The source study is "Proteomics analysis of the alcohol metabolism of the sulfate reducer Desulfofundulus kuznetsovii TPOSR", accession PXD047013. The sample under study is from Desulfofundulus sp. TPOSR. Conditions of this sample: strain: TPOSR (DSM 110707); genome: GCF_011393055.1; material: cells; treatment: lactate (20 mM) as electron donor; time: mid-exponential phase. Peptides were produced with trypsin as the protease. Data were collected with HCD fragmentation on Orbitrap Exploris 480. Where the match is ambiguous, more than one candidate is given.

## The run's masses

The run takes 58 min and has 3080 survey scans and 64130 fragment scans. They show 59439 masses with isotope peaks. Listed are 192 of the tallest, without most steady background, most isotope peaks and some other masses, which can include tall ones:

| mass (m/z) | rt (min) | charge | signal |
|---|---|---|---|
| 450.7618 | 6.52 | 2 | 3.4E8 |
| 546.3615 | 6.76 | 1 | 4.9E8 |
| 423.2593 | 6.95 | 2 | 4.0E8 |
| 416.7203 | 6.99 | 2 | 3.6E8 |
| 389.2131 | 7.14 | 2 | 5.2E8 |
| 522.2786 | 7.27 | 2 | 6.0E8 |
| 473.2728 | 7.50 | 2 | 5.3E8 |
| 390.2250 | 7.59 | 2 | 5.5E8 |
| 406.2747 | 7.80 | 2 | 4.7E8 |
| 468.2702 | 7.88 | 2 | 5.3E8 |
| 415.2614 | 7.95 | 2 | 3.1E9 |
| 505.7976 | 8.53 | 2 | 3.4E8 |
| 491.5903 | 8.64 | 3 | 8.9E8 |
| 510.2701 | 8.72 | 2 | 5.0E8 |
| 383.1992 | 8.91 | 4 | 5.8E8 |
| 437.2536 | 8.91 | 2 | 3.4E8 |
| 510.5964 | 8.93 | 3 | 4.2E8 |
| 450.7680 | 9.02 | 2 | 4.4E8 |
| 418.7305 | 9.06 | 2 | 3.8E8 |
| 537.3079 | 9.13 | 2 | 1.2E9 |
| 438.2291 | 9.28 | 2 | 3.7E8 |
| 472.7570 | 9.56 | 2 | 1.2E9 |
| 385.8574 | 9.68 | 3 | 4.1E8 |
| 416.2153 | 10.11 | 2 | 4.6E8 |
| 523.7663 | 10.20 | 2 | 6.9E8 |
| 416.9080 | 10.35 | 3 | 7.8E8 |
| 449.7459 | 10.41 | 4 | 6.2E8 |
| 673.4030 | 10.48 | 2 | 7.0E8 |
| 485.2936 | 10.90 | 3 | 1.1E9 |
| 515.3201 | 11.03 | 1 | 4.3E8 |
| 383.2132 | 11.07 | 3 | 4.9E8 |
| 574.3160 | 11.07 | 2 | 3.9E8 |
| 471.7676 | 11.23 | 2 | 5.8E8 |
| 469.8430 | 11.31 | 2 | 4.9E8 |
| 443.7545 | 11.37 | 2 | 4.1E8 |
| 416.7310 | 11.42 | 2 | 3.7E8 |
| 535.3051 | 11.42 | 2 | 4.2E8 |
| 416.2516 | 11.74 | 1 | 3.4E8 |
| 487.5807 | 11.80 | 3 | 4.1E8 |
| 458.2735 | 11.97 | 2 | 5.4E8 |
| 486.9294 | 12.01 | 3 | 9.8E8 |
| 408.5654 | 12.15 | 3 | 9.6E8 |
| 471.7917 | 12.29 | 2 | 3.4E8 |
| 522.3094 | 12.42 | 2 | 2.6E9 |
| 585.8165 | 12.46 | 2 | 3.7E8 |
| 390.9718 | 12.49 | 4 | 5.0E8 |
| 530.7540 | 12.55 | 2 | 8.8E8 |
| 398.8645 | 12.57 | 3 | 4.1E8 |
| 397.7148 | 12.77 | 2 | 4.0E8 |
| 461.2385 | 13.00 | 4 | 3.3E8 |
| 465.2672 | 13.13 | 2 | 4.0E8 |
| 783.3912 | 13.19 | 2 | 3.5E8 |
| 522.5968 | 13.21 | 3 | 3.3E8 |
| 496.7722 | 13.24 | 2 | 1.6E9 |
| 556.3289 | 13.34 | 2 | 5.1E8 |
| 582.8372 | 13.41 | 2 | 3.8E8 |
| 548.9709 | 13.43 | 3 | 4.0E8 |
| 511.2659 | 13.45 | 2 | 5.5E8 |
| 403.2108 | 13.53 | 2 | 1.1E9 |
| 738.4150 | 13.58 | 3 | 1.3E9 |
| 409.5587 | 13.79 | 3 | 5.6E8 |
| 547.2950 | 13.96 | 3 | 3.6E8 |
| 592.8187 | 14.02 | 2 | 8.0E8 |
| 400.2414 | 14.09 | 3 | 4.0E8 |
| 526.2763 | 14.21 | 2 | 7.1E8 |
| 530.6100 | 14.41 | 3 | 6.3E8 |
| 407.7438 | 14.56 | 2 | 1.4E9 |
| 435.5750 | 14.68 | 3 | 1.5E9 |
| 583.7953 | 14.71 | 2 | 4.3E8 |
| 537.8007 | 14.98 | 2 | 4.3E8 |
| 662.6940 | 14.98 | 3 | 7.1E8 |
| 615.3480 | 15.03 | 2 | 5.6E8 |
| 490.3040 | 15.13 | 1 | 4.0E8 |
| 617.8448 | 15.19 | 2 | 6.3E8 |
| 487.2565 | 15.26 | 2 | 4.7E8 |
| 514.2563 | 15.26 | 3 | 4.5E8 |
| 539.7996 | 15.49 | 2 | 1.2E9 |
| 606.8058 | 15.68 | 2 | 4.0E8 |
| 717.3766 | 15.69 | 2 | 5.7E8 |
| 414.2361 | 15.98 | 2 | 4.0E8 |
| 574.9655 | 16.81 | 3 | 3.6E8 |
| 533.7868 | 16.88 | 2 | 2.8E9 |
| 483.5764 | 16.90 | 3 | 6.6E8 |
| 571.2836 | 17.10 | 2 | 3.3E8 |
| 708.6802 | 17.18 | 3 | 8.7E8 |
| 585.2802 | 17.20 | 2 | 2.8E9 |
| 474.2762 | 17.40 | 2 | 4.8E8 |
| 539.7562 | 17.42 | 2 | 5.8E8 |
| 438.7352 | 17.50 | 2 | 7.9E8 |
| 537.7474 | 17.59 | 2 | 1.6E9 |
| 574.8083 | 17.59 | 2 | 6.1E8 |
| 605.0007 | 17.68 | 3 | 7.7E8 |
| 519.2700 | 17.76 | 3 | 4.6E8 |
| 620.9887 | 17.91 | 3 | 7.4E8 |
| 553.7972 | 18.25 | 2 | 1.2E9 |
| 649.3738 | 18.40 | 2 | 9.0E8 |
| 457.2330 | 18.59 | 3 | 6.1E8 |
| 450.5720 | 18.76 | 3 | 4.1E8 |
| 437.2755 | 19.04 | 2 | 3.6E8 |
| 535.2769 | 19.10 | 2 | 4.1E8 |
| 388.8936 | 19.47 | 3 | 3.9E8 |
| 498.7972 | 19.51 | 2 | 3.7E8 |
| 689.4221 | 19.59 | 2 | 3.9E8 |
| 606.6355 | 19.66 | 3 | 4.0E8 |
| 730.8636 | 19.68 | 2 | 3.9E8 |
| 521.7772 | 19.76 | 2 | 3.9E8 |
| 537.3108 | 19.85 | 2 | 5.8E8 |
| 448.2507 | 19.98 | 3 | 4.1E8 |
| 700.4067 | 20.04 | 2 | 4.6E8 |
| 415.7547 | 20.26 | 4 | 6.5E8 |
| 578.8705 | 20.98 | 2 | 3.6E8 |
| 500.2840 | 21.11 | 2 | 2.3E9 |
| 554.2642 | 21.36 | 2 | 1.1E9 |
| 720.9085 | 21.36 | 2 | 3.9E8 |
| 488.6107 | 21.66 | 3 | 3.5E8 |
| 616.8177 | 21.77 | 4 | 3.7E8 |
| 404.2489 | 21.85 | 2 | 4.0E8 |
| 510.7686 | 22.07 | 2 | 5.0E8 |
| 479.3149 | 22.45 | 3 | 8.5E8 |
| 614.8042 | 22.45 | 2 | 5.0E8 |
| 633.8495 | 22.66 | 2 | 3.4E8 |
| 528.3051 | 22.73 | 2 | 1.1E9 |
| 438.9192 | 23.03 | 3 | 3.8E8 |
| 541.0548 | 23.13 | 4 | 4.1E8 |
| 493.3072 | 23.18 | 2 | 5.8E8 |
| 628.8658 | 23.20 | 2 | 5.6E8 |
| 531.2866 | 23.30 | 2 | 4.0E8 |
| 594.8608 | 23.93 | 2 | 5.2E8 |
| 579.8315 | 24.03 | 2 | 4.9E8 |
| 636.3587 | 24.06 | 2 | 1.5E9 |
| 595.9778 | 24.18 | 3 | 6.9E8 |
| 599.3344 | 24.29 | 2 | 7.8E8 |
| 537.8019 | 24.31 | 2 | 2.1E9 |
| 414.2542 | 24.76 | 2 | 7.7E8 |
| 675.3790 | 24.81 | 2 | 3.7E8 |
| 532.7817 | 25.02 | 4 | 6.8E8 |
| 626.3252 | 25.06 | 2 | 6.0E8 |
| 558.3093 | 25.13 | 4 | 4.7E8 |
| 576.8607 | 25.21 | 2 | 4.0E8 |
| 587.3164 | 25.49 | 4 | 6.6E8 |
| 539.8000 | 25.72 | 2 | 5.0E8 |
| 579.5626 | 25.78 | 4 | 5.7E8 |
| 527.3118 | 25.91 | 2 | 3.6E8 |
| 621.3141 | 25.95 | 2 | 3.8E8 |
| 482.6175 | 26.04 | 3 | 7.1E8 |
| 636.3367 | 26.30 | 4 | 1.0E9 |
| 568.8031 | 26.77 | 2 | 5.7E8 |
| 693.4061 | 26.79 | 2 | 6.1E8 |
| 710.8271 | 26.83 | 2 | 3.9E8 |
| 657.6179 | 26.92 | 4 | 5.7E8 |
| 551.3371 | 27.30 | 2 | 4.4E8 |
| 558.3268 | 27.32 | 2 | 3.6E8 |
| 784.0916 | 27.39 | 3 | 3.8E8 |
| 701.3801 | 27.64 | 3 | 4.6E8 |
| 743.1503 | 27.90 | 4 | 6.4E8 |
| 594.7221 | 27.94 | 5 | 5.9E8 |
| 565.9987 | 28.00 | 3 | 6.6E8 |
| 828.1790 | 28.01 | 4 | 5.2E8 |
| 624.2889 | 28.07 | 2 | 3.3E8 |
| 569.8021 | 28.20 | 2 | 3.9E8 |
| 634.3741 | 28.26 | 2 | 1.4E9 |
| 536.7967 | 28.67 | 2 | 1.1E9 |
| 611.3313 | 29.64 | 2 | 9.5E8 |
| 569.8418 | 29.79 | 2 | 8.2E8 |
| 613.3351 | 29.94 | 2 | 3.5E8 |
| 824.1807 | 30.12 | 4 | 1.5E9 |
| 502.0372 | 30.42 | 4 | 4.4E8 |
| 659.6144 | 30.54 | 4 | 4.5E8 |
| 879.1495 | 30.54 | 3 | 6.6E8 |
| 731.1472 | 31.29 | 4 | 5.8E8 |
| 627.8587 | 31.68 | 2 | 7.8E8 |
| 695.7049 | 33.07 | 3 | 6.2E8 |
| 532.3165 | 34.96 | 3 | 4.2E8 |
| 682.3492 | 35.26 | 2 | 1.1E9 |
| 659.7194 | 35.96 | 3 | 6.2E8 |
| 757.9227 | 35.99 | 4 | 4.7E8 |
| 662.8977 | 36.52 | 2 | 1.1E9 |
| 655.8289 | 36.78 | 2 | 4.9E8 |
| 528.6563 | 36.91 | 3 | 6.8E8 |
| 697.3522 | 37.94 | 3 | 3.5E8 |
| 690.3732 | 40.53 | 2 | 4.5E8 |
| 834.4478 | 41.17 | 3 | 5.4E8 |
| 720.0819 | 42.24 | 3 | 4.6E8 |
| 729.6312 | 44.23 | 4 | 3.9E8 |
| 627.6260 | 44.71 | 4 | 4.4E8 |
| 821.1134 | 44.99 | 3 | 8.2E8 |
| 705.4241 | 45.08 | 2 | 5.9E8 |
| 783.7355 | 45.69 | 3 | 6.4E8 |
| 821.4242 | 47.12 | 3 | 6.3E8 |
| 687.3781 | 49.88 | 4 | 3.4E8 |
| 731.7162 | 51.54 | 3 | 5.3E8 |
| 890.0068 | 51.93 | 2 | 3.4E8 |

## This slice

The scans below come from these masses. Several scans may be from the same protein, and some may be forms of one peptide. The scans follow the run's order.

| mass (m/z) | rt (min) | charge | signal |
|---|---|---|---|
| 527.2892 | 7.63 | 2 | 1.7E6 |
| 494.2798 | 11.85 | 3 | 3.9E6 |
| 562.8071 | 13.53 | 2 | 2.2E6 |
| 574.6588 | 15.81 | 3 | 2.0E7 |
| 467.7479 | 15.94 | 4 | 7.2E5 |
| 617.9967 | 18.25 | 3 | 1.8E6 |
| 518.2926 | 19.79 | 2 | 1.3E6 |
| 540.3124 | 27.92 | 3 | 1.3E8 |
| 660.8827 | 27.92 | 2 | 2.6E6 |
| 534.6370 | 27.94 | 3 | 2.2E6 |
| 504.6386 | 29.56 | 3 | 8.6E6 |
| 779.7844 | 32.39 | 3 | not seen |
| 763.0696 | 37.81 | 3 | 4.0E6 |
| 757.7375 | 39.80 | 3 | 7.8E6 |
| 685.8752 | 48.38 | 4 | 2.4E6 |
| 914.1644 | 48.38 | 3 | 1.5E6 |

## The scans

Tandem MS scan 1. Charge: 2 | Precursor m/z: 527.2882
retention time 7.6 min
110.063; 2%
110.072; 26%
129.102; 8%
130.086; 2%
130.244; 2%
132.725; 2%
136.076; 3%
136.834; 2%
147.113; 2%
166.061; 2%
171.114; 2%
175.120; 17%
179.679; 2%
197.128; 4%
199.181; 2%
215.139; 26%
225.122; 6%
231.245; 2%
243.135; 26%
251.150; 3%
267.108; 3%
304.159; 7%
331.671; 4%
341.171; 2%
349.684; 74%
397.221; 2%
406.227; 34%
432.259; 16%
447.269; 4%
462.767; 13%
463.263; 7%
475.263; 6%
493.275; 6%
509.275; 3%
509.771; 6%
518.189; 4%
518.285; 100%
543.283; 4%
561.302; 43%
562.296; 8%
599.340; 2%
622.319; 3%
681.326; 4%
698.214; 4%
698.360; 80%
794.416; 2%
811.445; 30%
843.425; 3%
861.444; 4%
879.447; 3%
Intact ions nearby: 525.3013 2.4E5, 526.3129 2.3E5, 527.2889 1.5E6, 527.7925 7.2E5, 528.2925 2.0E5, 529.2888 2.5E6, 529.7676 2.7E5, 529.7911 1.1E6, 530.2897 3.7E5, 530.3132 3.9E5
Rank 1: ELLHEKER
Estimated confidence: confident
Protein: a variant or close relative of Small ribosomal subunit protein uS2 (rpsB, A0A1M6B2R9, Desulfofundulus thermosubterraneus)
Identified fragments: 518.285 p-H2O++, 698.360 y5+, 349.684 y5++, 561.302 y4+, 406.227 y6++, 811.445 y6+, 243.135 b2+, 215.139 a2+, 110.072 imm H, 175.120 y1+, 432.259 y3+, 462.767 y7++, 304.159 y2+, 225.122 b2-H2O+, 493.275 b4+, 475.263 b4-H2O+, 543.283 y4-H2O+, 861.444 b7-H2O+, 681.326 y5-NH3+, 267.108 internal-HE, 251.150 internal-LH, 622.319 b5+, 397.221 y6-H2O++, 341.171 y5-NH3++, 794.416 y6-NH3+

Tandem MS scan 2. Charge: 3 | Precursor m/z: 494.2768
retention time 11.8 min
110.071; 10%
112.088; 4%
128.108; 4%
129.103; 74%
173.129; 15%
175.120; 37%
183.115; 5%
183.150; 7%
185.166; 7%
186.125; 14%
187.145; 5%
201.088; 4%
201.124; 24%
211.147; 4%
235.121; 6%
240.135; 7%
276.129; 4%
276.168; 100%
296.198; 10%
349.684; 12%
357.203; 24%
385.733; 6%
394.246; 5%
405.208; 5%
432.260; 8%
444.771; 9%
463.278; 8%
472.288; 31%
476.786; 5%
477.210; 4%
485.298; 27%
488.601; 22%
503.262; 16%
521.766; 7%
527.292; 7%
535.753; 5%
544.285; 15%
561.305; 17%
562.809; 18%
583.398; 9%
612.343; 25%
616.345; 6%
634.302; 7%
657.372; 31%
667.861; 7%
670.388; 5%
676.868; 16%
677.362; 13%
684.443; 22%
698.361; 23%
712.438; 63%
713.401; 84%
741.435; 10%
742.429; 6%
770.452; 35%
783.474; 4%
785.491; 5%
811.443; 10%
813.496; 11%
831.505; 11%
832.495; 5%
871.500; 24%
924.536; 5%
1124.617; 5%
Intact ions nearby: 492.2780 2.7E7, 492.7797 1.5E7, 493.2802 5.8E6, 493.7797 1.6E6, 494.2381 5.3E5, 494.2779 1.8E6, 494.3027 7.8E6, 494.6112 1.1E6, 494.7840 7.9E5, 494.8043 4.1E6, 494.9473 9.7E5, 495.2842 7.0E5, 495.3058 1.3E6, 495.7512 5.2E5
Relative to scan 1, this peptide measures about 427.25 Da heavier. Shared peaks include that scan's y1+, y3+, y4+, y5+, y5++ and y6+. Shifted by that mass: scan 1's b2+ to 670.388 (b6+ here).
Rank 1: KEVAELLHEKER
Estimated confidence: confident
Protein: a variant or close relative of Small ribosomal subunit protein uS2 (rpsB, A0A1M6B2R9, Desulfofundulus thermosubterraneus)
Identified fragments: 175.120 y1+, 612.343 y10++, 698.361 y5+, 488.601 p-NH3+++, 562.809 y9++, 561.305 y4+, 676.868 y11++, 544.285 y4-NH3+, 349.684 y5++, 110.071 imm H, 811.443 y6+, 432.260 y3+, 667.861 y11-H2O++, 240.135 b2-H2O+, 527.292 y8++, 924.536 y7+, 1124.617 y9+, 670.388 b6+, 783.474 b7+, 112.088 imm R-NH3

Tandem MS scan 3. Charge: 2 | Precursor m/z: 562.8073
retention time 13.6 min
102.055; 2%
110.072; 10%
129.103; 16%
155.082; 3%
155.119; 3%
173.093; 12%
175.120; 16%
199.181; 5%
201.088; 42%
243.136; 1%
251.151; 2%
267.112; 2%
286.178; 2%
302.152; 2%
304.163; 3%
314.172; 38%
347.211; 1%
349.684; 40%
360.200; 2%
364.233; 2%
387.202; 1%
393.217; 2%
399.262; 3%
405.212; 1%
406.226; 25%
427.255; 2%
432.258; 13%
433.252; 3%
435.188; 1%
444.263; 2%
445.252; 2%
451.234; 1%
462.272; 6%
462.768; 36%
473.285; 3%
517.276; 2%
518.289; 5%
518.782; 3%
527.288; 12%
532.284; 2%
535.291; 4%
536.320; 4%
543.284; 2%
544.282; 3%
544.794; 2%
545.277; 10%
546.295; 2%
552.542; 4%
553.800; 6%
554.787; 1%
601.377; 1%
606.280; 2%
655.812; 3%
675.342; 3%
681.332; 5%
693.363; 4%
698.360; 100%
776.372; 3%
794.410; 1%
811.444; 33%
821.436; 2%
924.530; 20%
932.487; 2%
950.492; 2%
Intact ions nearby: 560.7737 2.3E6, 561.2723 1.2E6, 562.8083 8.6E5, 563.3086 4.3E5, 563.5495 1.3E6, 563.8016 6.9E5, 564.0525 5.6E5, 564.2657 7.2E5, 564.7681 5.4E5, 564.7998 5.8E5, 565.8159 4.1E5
Against scan 1, the neutral mass is about 71.04 Da heavier. Recurring here: scan 1's y1+, y2+, y3+, y5+, y5++, y6+, y6++ and y7++. Moved by the same mass: that scan's b2+ to 314.172 (b3+ here), b5+ to 693.363 (b6+ here).
Rank 1: AELLHEKER
Estimated confidence: confident
Protein: a variant or close relative of Small ribosomal subunit protein uS2 (rpsB, A0A1M6B2R9, Desulfofundulus thermosubterraneus)
Identified fragments: 698.360 y5+, 201.088 b2+, 349.684 y5++, 314.172 b3+, 462.768 y7++, 811.444 y6+, 406.226 y6++, 924.530 y7+, 175.120 y1+, 432.258 y3+, 173.093 a2+, 527.288 y8++, 110.072 imm H, 553.800 p-H2O++, 518.289 y8-H2O++, 681.332 y5-NH3+, 693.363 b6+, 675.342 b6-H2O+, 399.262 a4+, 304.163 y2+, 518.782 y8-NH3++, 102.055 imm E, 427.255 b4+, 267.112 internal-HE, 364.233 internal-LLH, 286.178 a3+, 950.492 b8+, 251.151 internal-LH, 932.487 b8-H2O+, 243.136 internal-EL

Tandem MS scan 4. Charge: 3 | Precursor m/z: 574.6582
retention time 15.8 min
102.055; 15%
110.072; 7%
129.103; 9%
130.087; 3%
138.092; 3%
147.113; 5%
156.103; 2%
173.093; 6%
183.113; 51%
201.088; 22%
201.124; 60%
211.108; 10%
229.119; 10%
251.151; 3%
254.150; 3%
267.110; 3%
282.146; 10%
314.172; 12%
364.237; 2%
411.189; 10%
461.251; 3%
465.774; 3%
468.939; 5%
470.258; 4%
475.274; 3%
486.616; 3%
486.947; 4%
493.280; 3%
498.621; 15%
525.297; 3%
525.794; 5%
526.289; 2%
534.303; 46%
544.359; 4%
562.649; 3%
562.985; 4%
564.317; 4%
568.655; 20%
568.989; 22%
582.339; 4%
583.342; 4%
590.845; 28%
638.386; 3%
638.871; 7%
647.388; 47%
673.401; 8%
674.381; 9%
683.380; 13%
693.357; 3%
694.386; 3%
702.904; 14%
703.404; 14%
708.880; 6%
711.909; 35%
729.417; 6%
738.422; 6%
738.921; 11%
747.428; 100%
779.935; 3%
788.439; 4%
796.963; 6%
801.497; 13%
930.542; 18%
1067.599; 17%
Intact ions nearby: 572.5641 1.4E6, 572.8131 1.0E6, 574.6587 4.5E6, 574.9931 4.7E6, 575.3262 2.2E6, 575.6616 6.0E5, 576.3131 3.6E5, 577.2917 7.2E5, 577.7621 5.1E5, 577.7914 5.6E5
Rank 1: EVAELLHEKERLQK
Estimated confidence: confident
Protein: a variant or close relative of Small ribosomal subunit protein uS2 (rpsB, A0A1M6B2R9, Desulfofundulus thermosubterraneus)
Identified fragments: 747.428 y12++, 201.124 a2+, 647.388 y10++, 534.303 y8++, 711.909 y11++, 590.845 y9++, 568.989 p-NH3+++, 201.088 internal-AE, 568.655 p-H2O+++, 930.542 y7+, 1067.599 y8+, 102.055 a1+, 498.621 y12+++, 703.404 y11-H2O++ isotope, 702.904 y11-H2O++, 801.497 y6+, 314.172 internal-AEL, 738.921 y12-NH3++, 411.189 b4-H2O+, 229.119 b2+, 282.146 b3-H2O+, 211.108 b2-H2O+, 129.103 y1-H2O+, 673.401 y5+, 110.072 imm H, 638.871 y10-NH3++, 738.422 y12-H2O++, 796.963 y13++, 173.093 internal-AE-CO, 147.113 y1+, 525.794 y8-NH3++, 544.359 y4+, 493.280 internal-ELLH, 525.297 y8-H2O++, 638.386 y10-H2O++, 251.151 internal-LH, 267.110 internal-HE, 465.774 y7++, 130.087 y1-NH3+, 138.092 y2++, 364.237 internal-LLH

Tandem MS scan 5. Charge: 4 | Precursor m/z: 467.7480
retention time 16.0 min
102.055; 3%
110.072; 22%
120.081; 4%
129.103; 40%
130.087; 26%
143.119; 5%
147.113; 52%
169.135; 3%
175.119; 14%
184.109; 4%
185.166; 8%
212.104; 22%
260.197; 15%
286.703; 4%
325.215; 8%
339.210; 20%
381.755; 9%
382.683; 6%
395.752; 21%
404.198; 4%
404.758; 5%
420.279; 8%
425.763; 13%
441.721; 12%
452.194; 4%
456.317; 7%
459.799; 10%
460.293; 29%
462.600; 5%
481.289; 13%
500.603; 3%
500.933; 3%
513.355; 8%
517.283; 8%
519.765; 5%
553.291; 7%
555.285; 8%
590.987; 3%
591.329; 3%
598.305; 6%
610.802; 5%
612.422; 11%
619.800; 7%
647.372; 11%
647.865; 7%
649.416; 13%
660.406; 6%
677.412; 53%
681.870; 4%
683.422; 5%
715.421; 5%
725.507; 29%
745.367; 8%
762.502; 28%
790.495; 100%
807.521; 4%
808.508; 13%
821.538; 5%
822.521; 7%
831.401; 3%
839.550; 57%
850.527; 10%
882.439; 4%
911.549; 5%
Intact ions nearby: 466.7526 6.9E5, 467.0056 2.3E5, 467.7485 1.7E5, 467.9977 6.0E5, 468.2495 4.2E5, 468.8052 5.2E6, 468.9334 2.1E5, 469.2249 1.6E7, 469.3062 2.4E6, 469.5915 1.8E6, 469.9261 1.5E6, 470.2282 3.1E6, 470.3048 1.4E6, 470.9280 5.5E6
Rank 1: M(ox)KQLLEAGVHFGHQTR
Estimated confidence: probable
Protein: Small ribosomal subunit protein uS2 (rpsB, A0A1M6B2R9, Desulfofundulus thermosubterraneus)
Identified fragments: 110.072 imm H, 175.119 y1+, 441.721 y7++, 517.283 b4+, 555.285 y10++, 745.367 y6+, 619.800 y11++, 553.291 b10-H2O++, 598.305 y5+, 610.802 y11-H2O++, 519.765 y9++, 882.439 y7+, 120.081 imm F, 404.198 b3+, 102.055 imm E

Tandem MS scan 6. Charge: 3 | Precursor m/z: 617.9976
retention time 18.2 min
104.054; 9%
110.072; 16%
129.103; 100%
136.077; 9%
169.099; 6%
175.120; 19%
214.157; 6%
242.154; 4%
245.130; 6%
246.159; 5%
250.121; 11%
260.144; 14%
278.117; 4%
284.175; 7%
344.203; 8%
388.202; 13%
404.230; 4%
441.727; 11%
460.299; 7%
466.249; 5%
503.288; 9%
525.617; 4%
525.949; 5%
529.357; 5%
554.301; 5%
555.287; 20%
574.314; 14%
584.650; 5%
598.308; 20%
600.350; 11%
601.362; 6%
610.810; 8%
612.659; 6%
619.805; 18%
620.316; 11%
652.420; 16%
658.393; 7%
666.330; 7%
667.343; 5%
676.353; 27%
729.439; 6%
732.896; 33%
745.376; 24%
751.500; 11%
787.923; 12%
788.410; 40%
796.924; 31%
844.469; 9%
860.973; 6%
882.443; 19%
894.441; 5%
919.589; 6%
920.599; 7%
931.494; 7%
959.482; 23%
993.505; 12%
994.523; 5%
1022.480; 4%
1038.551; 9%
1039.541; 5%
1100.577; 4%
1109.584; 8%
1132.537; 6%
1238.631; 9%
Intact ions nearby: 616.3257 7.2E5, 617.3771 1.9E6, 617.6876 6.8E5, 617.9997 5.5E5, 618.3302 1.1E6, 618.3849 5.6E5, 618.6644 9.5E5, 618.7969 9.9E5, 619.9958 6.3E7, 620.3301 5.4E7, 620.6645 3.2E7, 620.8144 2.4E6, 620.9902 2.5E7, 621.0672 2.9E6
Against scan 5, this peptide measures about 15.99 Da lighter. Shared peaks include scan 5's y1+, y5+, y6+, y7+, y7++, y10++ and y11++. Shifted by that mass: scan 5's b3+ to 388.202.
Rank 1: MKQLLEAGVHFGHQTR
Estimated confidence: confident
Protein: Small ribosomal subunit protein uS2 (rpsB, A0A1M6B2R9, Desulfofundulus thermosubterraneus)
Identified fragments: 788.410 y14-NH3++, 732.896 y13++, 796.924 y14++, 676.353 y12++, 745.376 y6+, 598.308 y5+, 555.287 y10++, 175.120 y1+, 882.443 y7+, 619.805 y11++, 110.072 imm H, 260.144 b2+, 574.314 y15+++, 388.202 b3+, 787.923 y14-H2O++, 441.727 y7++, 1238.631 y11+, 104.054 imm M, 1109.584 y10+, 610.810 y11-H2O++, 860.973 y15++, 214.157 internal-QL-CO, 667.343 y12-H2O++, 554.301 b10++, 404.230 y3+, 242.154 internal-QL

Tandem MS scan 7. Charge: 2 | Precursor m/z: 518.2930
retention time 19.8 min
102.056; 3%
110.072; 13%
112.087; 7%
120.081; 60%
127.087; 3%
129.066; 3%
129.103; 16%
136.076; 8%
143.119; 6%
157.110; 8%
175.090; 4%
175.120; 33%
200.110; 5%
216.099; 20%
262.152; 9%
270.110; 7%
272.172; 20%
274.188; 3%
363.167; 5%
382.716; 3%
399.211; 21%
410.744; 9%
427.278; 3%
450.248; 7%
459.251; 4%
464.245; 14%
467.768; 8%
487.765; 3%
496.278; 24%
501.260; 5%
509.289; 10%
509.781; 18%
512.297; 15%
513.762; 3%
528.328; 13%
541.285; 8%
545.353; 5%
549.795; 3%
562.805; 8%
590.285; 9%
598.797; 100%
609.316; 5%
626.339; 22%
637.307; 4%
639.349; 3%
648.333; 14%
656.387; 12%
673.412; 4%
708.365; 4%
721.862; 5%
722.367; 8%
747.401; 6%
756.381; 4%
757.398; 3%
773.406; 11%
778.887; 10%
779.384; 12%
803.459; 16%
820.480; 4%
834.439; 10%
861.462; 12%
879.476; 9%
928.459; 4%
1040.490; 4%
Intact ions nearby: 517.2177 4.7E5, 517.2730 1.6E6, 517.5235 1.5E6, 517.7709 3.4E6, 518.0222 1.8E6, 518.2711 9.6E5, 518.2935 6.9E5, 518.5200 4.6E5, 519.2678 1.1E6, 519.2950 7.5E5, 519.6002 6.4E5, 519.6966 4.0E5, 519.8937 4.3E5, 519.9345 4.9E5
Rank 1: TNFQTIRR
Estimated confidence: confident
Protein: Small ribosomal subunit protein uS2 (rpsB, A0A1M6B2R9, Desulfofundulus thermosubterraneus)
Identified fragments: 120.081 imm F, 175.120 y1+, 216.099 b2+, 509.781 p-NH3++, 803.459 y6-NH3+, 528.328 y4-NH3+, 656.387 y5-NH3+, 861.462 b7+, 509.289 p-H2O++, 410.744 y6++, 157.110 y1-H2O+, 467.768 y7++, 112.087 imm R-NH3, 363.167 b3+, 545.353 y4+, 673.412 y5+, 459.251 y7-NH3++, 820.480 y6+, 427.278 y3-NH3+

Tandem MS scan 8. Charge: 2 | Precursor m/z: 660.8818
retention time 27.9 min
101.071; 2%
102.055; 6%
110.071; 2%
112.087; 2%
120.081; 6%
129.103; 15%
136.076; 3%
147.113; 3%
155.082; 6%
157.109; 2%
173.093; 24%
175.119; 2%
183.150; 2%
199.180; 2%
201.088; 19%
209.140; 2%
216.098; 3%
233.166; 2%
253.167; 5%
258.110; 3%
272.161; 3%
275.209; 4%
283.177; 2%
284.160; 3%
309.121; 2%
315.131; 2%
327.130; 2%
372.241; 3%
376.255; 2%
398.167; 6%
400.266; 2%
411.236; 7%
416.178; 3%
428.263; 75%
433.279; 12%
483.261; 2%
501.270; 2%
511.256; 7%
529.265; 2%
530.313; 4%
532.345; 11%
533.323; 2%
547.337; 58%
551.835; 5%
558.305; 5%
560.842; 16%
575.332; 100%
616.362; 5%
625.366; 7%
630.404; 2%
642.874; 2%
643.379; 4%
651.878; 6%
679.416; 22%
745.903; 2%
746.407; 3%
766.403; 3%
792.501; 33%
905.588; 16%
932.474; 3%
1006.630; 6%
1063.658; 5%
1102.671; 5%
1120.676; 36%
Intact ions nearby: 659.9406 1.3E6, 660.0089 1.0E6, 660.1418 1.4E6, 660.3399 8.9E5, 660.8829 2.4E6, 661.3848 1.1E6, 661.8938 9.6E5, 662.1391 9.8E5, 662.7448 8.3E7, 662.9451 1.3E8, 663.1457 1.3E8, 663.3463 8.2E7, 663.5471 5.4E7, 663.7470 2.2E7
Rank 1: AEGGTILFVGTKK
Estimated confidence: confident
Protein: Small ribosomal subunit protein uS2 (rpsB, A0A1M6B2R9, Desulfofundulus thermosubterraneus)
Identified fragments: 1120.676 y11+, 792.501 y7+, 173.093 a2+, 679.416 y6+, 201.088 b2+, 905.588 y8+, 560.842 y11++, 129.103 y1-H2O+, 433.279 y4+, 532.345 y5+, 625.366 y12++, 511.256 b6-H2O+, 398.167 b5-H2O+, 120.081 imm F, 651.878 p-H2O++, 1006.630 y9+, 102.055 imm E, 551.835 y11-H2O++, 1102.671 y11-H2O+, 616.362 y12-H2O++, 1063.658 y10+, 275.209 y2+, 272.161 internal-GTI, 147.113 y1+, 416.178 b5+, 258.110 b3+, 216.098 internal-GGT, 529.265 b6+, 376.255 y3+, 501.270 a6+, 315.131 b4+

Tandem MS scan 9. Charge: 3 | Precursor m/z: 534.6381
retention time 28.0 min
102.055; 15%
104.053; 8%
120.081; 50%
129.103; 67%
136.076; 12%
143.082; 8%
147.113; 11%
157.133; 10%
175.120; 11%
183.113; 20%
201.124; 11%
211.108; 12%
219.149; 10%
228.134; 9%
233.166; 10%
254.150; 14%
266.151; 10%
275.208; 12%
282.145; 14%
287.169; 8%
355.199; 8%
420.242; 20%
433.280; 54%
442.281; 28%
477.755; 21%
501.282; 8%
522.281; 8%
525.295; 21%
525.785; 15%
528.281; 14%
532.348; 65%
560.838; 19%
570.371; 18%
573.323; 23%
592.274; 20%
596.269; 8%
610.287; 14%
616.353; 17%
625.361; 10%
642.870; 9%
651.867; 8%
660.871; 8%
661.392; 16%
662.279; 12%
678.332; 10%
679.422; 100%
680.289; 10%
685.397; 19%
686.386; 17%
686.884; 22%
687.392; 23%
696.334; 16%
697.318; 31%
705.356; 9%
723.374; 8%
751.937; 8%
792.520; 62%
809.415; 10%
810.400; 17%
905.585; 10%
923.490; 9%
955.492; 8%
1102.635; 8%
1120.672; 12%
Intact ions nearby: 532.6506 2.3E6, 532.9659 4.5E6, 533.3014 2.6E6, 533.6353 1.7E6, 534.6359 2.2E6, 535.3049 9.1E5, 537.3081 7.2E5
Against scan 8, the neutral mass is about 281.14 Da heavier. The two peak together, so the shorter may have broken off the longer in the ion source. Shared peaks include that scan's y2+, y4+, y5+, y6+, y8+, y11+, y11++ and y12++. Shifted by that mass: scan 8's b4+ to 596.269 (b7+ here), b5+ to 697.318 (b8+ here), b6+ to 810.400 (b9+ here).
Rank 1: N(-nh3)LAAEGGTILFVGTKK
Estimated confidence: likely
Protein: Small ribosomal subunit protein uS2 (rpsB, A0A1M6B2R9, Desulfofundulus thermosubterraneus), if the peptide is right
Identified fragments: 679.422 y6+, 129.103 y1-H2O+, 532.348 y5+, 433.280 y4+, 120.081 imm F, 697.318 b8+, 687.392 y14-H2O++, 183.113 a2+, 560.838 y11++, 810.400 b9+, 616.353 y12-H2O++, 102.055 imm E, 254.150 a3+, 282.145 b3+, 211.108 b2+, 275.208 y2+, 1120.672 y11+, 147.113 y1+, 905.585 y8+, 680.289 b8-NH3+, 625.361 y12++, 923.490 b10+, 651.867 y13-H2O++, 287.169 internal-GTK, 143.082 internal-AA, 596.269 b7+

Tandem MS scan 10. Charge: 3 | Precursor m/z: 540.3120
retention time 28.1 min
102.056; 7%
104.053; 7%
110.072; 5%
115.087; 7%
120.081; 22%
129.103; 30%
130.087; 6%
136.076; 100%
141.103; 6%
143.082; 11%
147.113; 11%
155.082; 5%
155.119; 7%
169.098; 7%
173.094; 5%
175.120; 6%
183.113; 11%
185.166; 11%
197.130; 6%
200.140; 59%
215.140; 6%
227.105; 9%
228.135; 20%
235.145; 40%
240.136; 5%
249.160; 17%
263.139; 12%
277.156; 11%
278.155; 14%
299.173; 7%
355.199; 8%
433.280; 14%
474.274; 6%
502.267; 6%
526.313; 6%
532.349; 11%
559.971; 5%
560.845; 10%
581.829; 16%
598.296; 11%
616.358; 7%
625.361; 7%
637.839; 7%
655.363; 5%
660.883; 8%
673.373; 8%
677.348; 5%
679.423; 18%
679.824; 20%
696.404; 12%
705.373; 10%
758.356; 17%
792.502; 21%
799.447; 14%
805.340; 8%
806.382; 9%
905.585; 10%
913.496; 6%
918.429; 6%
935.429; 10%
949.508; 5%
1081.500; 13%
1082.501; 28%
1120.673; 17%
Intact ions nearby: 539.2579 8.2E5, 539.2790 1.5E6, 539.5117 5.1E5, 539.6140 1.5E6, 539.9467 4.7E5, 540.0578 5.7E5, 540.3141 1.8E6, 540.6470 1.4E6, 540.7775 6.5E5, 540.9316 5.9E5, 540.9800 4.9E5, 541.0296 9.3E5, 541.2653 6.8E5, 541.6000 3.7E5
Compared with scan 8, this peptide measures about 298.17 Da heavier. The two peak together, so the shorter may have broken off the longer in the ion source. The peaks in common include scan 8's y4+, y5+, y6+, y7+, y8+, y11+, y11++ and y12++.
Rank 1: NLAAEGGTILFVGTKK
Estimated confidence: confident
Protein: Small ribosomal subunit protein uS2 (rpsB, A0A1M6B2R9, Desulfofundulus thermosubterraneus)
Identified fragments: 200.140 a2+, 129.103 y1-H2O+, 120.081 imm F, 792.502 y7+, 228.135 b2+, 679.423 y6+, 1120.673 y11+, 433.280 y4+, 696.404 y14++, 532.349 y5+, 147.113 y1+, 560.845 y11++, 905.585 y8+, 660.883 y13++, 616.358 y12-H2O++, 625.361 y12++, 299.173 b3+, 102.056 imm E, 130.087 y1-NH3+
Further peaks fit a co-eluting peptide: YVYLFEEGRADMK, 3+, precursor 540.93. Ions: 263.139 b2+, 278.155 y2+, 677.348 y6+, 806.382 y7+, 935.429 y8+, 1082.501 y9+

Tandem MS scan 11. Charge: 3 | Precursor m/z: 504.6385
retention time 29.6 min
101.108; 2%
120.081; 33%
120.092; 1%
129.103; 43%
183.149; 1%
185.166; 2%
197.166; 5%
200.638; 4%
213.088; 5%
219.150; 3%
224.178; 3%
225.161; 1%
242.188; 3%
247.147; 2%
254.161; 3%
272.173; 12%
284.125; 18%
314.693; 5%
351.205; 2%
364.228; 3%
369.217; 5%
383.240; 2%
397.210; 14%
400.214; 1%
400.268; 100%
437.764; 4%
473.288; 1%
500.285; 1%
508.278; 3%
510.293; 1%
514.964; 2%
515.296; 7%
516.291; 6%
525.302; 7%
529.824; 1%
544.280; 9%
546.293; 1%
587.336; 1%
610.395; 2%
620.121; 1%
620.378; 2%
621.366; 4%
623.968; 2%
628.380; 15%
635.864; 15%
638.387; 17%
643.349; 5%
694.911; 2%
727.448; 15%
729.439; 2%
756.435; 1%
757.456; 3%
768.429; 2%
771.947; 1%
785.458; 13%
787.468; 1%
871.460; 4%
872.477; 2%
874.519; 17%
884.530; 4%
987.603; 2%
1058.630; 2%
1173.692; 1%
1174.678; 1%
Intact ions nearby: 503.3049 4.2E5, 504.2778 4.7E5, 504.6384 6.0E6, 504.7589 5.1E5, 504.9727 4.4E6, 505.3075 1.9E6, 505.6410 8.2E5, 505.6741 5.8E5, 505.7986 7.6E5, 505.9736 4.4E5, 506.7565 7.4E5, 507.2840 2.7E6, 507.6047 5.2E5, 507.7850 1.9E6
Rank 1: KLPDALFVIDPRK
Estimated confidence: confident
Protein: Small ribosomal subunit protein uS2 (rpsB, A0A1M6B2R9, Desulfofundulus thermosubterraneus)
Identified fragments: 400.268 y3+, 129.103 y1-H2O+, 120.081 imm F, 284.125 internal-PDA, 874.519 y7+, 638.387 b6+, 635.864 y11++, 727.448 y6+, 628.380 y5+, 397.210 internal-LPDA, 785.458 b7+, 544.280 internal-PDALF, 525.302 b5+, 515.296 y4+, 213.088 internal-PD, 643.349 internal-PDALFV, 314.693 y5++, 884.530 b8+, 621.366 b6-NH3+, 200.638 y3++, 437.764 y7++, 219.150 internal-FV-CO, 242.188 b2+, 364.228 y6++, 254.161 internal-PR, 224.178 b2-H2O+, 508.278 b5-NH3+, 610.395 a6+, 1058.630 y9+, 987.603 y8+, 768.429 b7-NH3+, 247.147 internal-FV, 383.240 y3-NH3+, 620.378 b6-H2O+, 101.108 a1+, 587.336 y10++, 529.824 y9++, 225.161 b2-NH3+

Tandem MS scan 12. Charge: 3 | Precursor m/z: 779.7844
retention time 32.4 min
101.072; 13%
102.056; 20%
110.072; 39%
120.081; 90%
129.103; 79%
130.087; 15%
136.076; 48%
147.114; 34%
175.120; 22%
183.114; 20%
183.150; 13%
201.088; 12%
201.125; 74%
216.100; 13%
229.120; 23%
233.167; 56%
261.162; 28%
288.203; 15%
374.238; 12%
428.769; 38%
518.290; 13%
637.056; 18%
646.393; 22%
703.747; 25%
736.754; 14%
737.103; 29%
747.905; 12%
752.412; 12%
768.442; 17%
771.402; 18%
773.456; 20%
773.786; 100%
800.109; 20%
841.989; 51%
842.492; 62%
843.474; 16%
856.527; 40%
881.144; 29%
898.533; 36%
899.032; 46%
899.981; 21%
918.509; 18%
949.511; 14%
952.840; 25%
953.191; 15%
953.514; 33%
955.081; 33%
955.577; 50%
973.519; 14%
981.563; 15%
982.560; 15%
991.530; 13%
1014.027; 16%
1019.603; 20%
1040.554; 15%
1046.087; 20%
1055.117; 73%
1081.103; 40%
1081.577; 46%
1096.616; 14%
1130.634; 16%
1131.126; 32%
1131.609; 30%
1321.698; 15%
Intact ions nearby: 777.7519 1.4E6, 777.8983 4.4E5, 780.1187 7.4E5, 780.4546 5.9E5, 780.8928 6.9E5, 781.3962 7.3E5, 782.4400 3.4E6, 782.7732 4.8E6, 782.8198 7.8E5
Compared with scan 4, the neutral mass is about 615.38 Da heavier. The peaks in common include that scan's b2+ and y1+. Moved by the same mass, divided by the ion's charge: that scan's y7++ to 773.456 (y13++ here), y8++ to 841.989 (y14++ here), y9++ to 898.533 (y15++ here), y10++ to 955.081 (y16++ here), y11++ to 1019.603 (y17++ here).
Rank 1: EVAELLHEKERLQKFLGGIK
Estimated confidence: probable
Protein: a variant or close relative of Small ribosomal subunit protein uS2 (rpsB, A0A1M6B2R9, Desulfofundulus thermosubterraneus)
Identified fragments: 773.786 p-H2O+++, 120.081 imm F, 129.103 y1-H2O+, 201.125 a2+, 1055.117 y18++, 842.492 y14++ isotope, 841.989 y14++, 955.577 y16++ isotope, 899.032 y15++ isotope, 110.072 imm H, 898.533 y15++, 147.114 y1+, 955.081 y16++, 703.747 y18+++, 229.120 b2+, 102.056 a1+, 773.456 y13++, 1019.603 y17++, 843.474 b14-H2O++, 982.560 b16++, 130.087 y1-NH3+, 101.072 imm Q, 374.238 y4+

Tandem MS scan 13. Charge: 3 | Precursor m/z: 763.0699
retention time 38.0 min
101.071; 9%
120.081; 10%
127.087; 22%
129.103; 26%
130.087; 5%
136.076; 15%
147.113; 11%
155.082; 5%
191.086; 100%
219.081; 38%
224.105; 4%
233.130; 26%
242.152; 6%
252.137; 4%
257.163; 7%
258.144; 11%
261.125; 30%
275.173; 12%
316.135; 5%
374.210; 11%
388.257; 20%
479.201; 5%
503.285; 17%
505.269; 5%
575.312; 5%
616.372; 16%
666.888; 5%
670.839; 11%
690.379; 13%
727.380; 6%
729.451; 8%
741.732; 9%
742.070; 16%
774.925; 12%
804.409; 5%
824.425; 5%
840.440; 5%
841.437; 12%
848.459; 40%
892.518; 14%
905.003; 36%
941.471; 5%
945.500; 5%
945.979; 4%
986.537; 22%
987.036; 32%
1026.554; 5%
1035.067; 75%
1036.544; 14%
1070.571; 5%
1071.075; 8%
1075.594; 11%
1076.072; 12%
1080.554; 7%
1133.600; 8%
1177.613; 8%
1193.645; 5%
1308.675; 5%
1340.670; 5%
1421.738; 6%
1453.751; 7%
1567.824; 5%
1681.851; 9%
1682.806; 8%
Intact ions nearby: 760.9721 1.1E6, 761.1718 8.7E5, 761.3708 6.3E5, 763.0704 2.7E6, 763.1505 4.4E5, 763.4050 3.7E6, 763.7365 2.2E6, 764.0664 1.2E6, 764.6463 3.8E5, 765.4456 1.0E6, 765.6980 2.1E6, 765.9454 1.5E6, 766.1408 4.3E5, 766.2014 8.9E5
Rank 1: M(ox)APYIFTDRNGIYIIDLQK
Estimated confidence: confident
Protein: Small ribosomal subunit protein uS2 (rpsB, A0A1M6B2R9, Desulfofundulus thermosubterraneus)
Identified fragments: 191.086 a2+, 1035.067 y17++, 848.459 y14++, 219.081 b2+, 905.003 y15++, 987.036 y16++ isotope, 261.125 internal-PY, 233.130 internal-PY-CO, 129.103 y1-H2O+, 986.537 y16++, 388.257 y3+, 503.285 y4+, 742.070 p-CH4SO+++ isotope, 616.372 y5+, 136.076 imm Y, 892.518 y7+, 690.379 y17+++, 774.925 y13++, 275.173 y2+, 147.113 y1+, 374.210 internal-PYI, 258.144 y2-NH3+, 120.081 imm F, 101.071 imm Q, 741.732 p-CH4SO+++, 729.451 y6+, 1071.075 y18++ isotope, 257.163 y2-H2O+, 242.152 internal-LQ, 130.087 y1-NH3+, 666.888 y11++, 316.135 b3+, 1026.554 y17-NH3++, 941.471 b16-H2O++, 479.201 b4+, 1070.571 y18++, 505.269 internal-YIID, 155.082 b2-CH4SO+, 252.137 b3-CH4SO+

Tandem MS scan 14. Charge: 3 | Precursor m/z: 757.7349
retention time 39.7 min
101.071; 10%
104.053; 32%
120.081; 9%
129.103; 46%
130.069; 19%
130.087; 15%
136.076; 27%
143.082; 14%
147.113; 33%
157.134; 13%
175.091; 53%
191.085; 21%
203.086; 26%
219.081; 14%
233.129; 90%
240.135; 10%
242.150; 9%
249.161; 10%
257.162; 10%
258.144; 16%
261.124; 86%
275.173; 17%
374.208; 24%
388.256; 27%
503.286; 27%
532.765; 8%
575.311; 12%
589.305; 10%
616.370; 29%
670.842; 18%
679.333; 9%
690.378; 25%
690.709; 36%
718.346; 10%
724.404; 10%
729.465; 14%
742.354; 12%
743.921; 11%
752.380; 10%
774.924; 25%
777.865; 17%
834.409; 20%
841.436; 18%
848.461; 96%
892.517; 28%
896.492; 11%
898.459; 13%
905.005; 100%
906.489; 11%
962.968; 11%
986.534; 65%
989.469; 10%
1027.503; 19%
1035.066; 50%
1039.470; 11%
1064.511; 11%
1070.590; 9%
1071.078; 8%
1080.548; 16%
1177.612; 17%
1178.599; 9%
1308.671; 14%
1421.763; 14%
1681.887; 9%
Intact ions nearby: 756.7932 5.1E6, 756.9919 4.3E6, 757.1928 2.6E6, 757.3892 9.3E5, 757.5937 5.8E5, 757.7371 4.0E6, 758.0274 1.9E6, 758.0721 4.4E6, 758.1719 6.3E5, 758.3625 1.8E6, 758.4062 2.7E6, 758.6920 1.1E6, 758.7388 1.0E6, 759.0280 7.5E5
Relative to scan 13, the neutral mass is about 16.00 Da lighter. The peaks in common include that scan's y7+, y13++, y14++, y15++, y16++, y17++, y17+++ and y18++.
Rank 1: MAPYIFTDRNGIYIIDLQK
Estimated confidence: confident
Protein: Small ribosomal subunit protein uS2 (rpsB, A0A1M6B2R9, Desulfofundulus thermosubterraneus)
Identified fragments: 905.005 y15++, 848.461 y14++, 233.129 internal-PY-CO, 261.124 internal-PY, 986.534 y16++, 175.091 a2+, 1035.066 y17++, 129.103 y1-H2O+, 690.709 y17+++ isotope, 147.113 y1+, 104.053 imm M, 616.370 y5+, 892.517 y7+, 136.076 imm Y, 388.256 y3+, 503.286 y4+, 203.086 b2+, 690.378 y17+++, 774.924 y13++, 374.208 internal-PYI, 275.173 y2+, 258.144 y2-NH3+, 130.087 y1-NH3+, 896.492 y15-NH3++, 724.404 y12++, 257.162 y2-H2O+, 101.071 imm Q, 242.150 internal-LQ, 120.081 imm F, 1070.590 y18++

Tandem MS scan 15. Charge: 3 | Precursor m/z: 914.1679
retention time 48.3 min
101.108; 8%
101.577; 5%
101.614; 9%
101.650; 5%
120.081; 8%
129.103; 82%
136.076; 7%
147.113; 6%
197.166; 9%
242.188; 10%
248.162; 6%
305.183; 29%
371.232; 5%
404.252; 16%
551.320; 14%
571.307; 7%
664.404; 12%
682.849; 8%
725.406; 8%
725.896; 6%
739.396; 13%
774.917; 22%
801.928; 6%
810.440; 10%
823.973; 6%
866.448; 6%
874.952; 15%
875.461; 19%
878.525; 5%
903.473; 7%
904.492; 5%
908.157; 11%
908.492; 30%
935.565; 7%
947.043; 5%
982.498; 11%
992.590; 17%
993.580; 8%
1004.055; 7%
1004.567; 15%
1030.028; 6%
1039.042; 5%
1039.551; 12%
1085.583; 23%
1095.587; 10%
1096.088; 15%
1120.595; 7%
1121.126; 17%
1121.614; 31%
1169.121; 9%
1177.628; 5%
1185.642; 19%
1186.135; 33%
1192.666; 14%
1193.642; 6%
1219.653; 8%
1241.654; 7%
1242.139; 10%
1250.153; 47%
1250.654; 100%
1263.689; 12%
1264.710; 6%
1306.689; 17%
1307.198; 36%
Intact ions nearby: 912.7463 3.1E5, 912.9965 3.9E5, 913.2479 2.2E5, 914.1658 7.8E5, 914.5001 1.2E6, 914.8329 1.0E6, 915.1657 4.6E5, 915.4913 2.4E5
Rank 1: KIEEAYNFVRNLAAEGGTILFVGTK
Estimated confidence: confident
Protein: Small ribosomal subunit protein uS2 (rpsB, A0A1M6B2R9, Desulfofundulus thermosubterraneus)
Identified fragments: 1250.654 b10+, 129.103 y1-H2O+, 1250.153 y23++, 1307.198 y24++ isotope, 1186.135 y22++ isotope, 1121.614 y11+, 908.492 p-NH3+++, 305.183 y3+, 1085.583 y20++, 774.917 b13++, 1185.642 y22++, 875.461 b15++ isotope, 992.590 y10+, 1121.126 y21++, 1306.689 y24++, 404.252 y4+, 874.952 b15++, 1096.088 b20++ isotope, 551.320 y5+, 1192.666 y12+, 739.396 b12++, 1039.551 b19++ isotope, 664.404 y6+, 1263.689 y13+, 908.157 p-H2O+++, 982.498 b18++, 810.440 b14++, 242.188 b2+, 1095.587 b20++, 1169.121 b21++, 101.108 a1+, 120.081 imm F, 682.849 b11++, 1241.654 y23-NH3++, 1004.055 y19++, 136.076 imm Y, 935.565 y9+, 571.307 b5+, 903.473 b16++, 801.928 b14-NH3++, 823.973 y16++, 147.113 y1+, 1030.028 b19-H2O++, 248.162 y2+, 866.448 b15-NH3++, 1039.042 b19++, 878.525 y8+, 947.043 y18++, 371.232 b3+

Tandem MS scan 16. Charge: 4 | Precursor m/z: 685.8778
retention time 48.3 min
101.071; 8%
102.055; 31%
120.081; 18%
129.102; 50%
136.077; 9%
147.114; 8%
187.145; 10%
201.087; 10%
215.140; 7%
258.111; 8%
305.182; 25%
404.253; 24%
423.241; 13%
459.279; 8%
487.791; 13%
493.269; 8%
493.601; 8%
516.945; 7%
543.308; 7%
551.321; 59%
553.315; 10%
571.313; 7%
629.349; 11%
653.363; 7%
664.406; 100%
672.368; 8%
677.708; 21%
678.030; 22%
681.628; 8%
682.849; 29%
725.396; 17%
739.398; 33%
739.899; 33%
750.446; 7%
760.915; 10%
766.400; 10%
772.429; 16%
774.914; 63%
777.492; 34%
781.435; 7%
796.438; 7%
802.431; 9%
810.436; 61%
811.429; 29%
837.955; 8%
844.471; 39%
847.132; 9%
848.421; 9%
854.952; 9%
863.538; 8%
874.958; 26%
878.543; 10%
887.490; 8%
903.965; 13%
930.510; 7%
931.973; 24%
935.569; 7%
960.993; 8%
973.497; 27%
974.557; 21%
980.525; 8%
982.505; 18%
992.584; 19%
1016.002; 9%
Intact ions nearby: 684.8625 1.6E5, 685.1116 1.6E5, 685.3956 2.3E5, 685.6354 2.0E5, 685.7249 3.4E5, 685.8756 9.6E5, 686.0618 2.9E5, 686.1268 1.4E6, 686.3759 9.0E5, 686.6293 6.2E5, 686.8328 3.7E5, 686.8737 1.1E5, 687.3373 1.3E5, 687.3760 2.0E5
Same neutral mass as scan 15, at another charge and at about the same time. The peaks in common include that scan's y1+, y3+, y4+, y5+, y6+, y8+, y9+ and y10+.
Rank 1: KIEEAYNFVRNLAAEGGTILFVGTK
Estimated confidence: confident
Protein: Small ribosomal subunit protein uS2 (rpsB, A0A1M6B2R9, Desulfofundulus thermosubterraneus)
Identified fragments: 664.406 y6+, 774.914 b13++, 810.436 b14++, 551.321 y5+, 129.102 y1-H2O+, 777.492 y7+, 739.899 b12++ isotope, 739.398 b12++, 102.055 imm E, 682.849 b11++, 973.497 b18-H2O++, 874.958 b15++, 305.182 y3+, 404.253 y4+, 931.973 b17++, 992.584 y10+, 982.505 b18++, 120.081 imm F, 487.791 y10-H2O++, 766.400 b13-NH3++, 878.543 y8+, 201.087 internal-EA, 187.145 internal-TI-CO, 136.077 imm Y, 848.421 b7+, 493.601 b12+++ isotope, 147.114 y1+, 493.269 b12+++, 459.279 y9-H2O++, 258.111 internal-AEG, 935.569 y9+, 215.140 internal-TI, 571.313 b5+, 516.945 b13+++

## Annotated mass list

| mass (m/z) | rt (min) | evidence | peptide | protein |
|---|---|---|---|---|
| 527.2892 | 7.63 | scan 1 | ELLHEKER | a variant or close relative of rpsB |
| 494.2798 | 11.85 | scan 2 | KEVAELLHEKER | a variant or close relative of rpsB |
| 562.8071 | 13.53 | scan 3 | AELLHEKER | a variant or close relative of rpsB |
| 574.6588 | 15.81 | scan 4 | EVAELLHEKERLQK | a variant or close relative of rpsB |
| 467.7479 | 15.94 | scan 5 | M(ox)KQLLEAGVHFGHQTR | rpsB |
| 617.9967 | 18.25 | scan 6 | MKQLLEAGVHFGHQTR | rpsB |
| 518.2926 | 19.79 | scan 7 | TNFQTIRR | rpsB |
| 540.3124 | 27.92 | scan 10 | NLAAEGGTILFVGTKK | rpsB |
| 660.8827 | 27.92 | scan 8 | AEGGTILFVGTKK | rpsB |
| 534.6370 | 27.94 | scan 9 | N(-nh3)LAAEGGTILFVGTKK (uncertain) | rpsB, if the peptide is right |
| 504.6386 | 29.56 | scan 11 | KLPDALFVIDPRK | rpsB |
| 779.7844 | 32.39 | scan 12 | EVAELLHEKERLQKFLGGIK | a variant or close relative of rpsB |
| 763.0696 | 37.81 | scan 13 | M(ox)APYIFTDRNGIYIIDLQK | rpsB |
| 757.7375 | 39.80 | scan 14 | MAPYIFTDRNGIYIIDLQK | rpsB |
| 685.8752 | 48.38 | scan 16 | KIEEAYNFVRNLAAEGGTILFVGTK | rpsB |
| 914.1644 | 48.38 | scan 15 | KIEEAYNFVRNLAAEGGTILFVGTK | rpsB |

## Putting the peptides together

- Scans 1, 2, 3, 4, 5, 6, 7, 8, 10, 11, 12, 13, 14, 15 and 16: 12 peptides of Small ribosomal subunit protein uS2 (rpsB, A0A1M6B2R9, Desulfofundulus thermosubterraneus) or of its close relatives. Scan 9 may belong here too.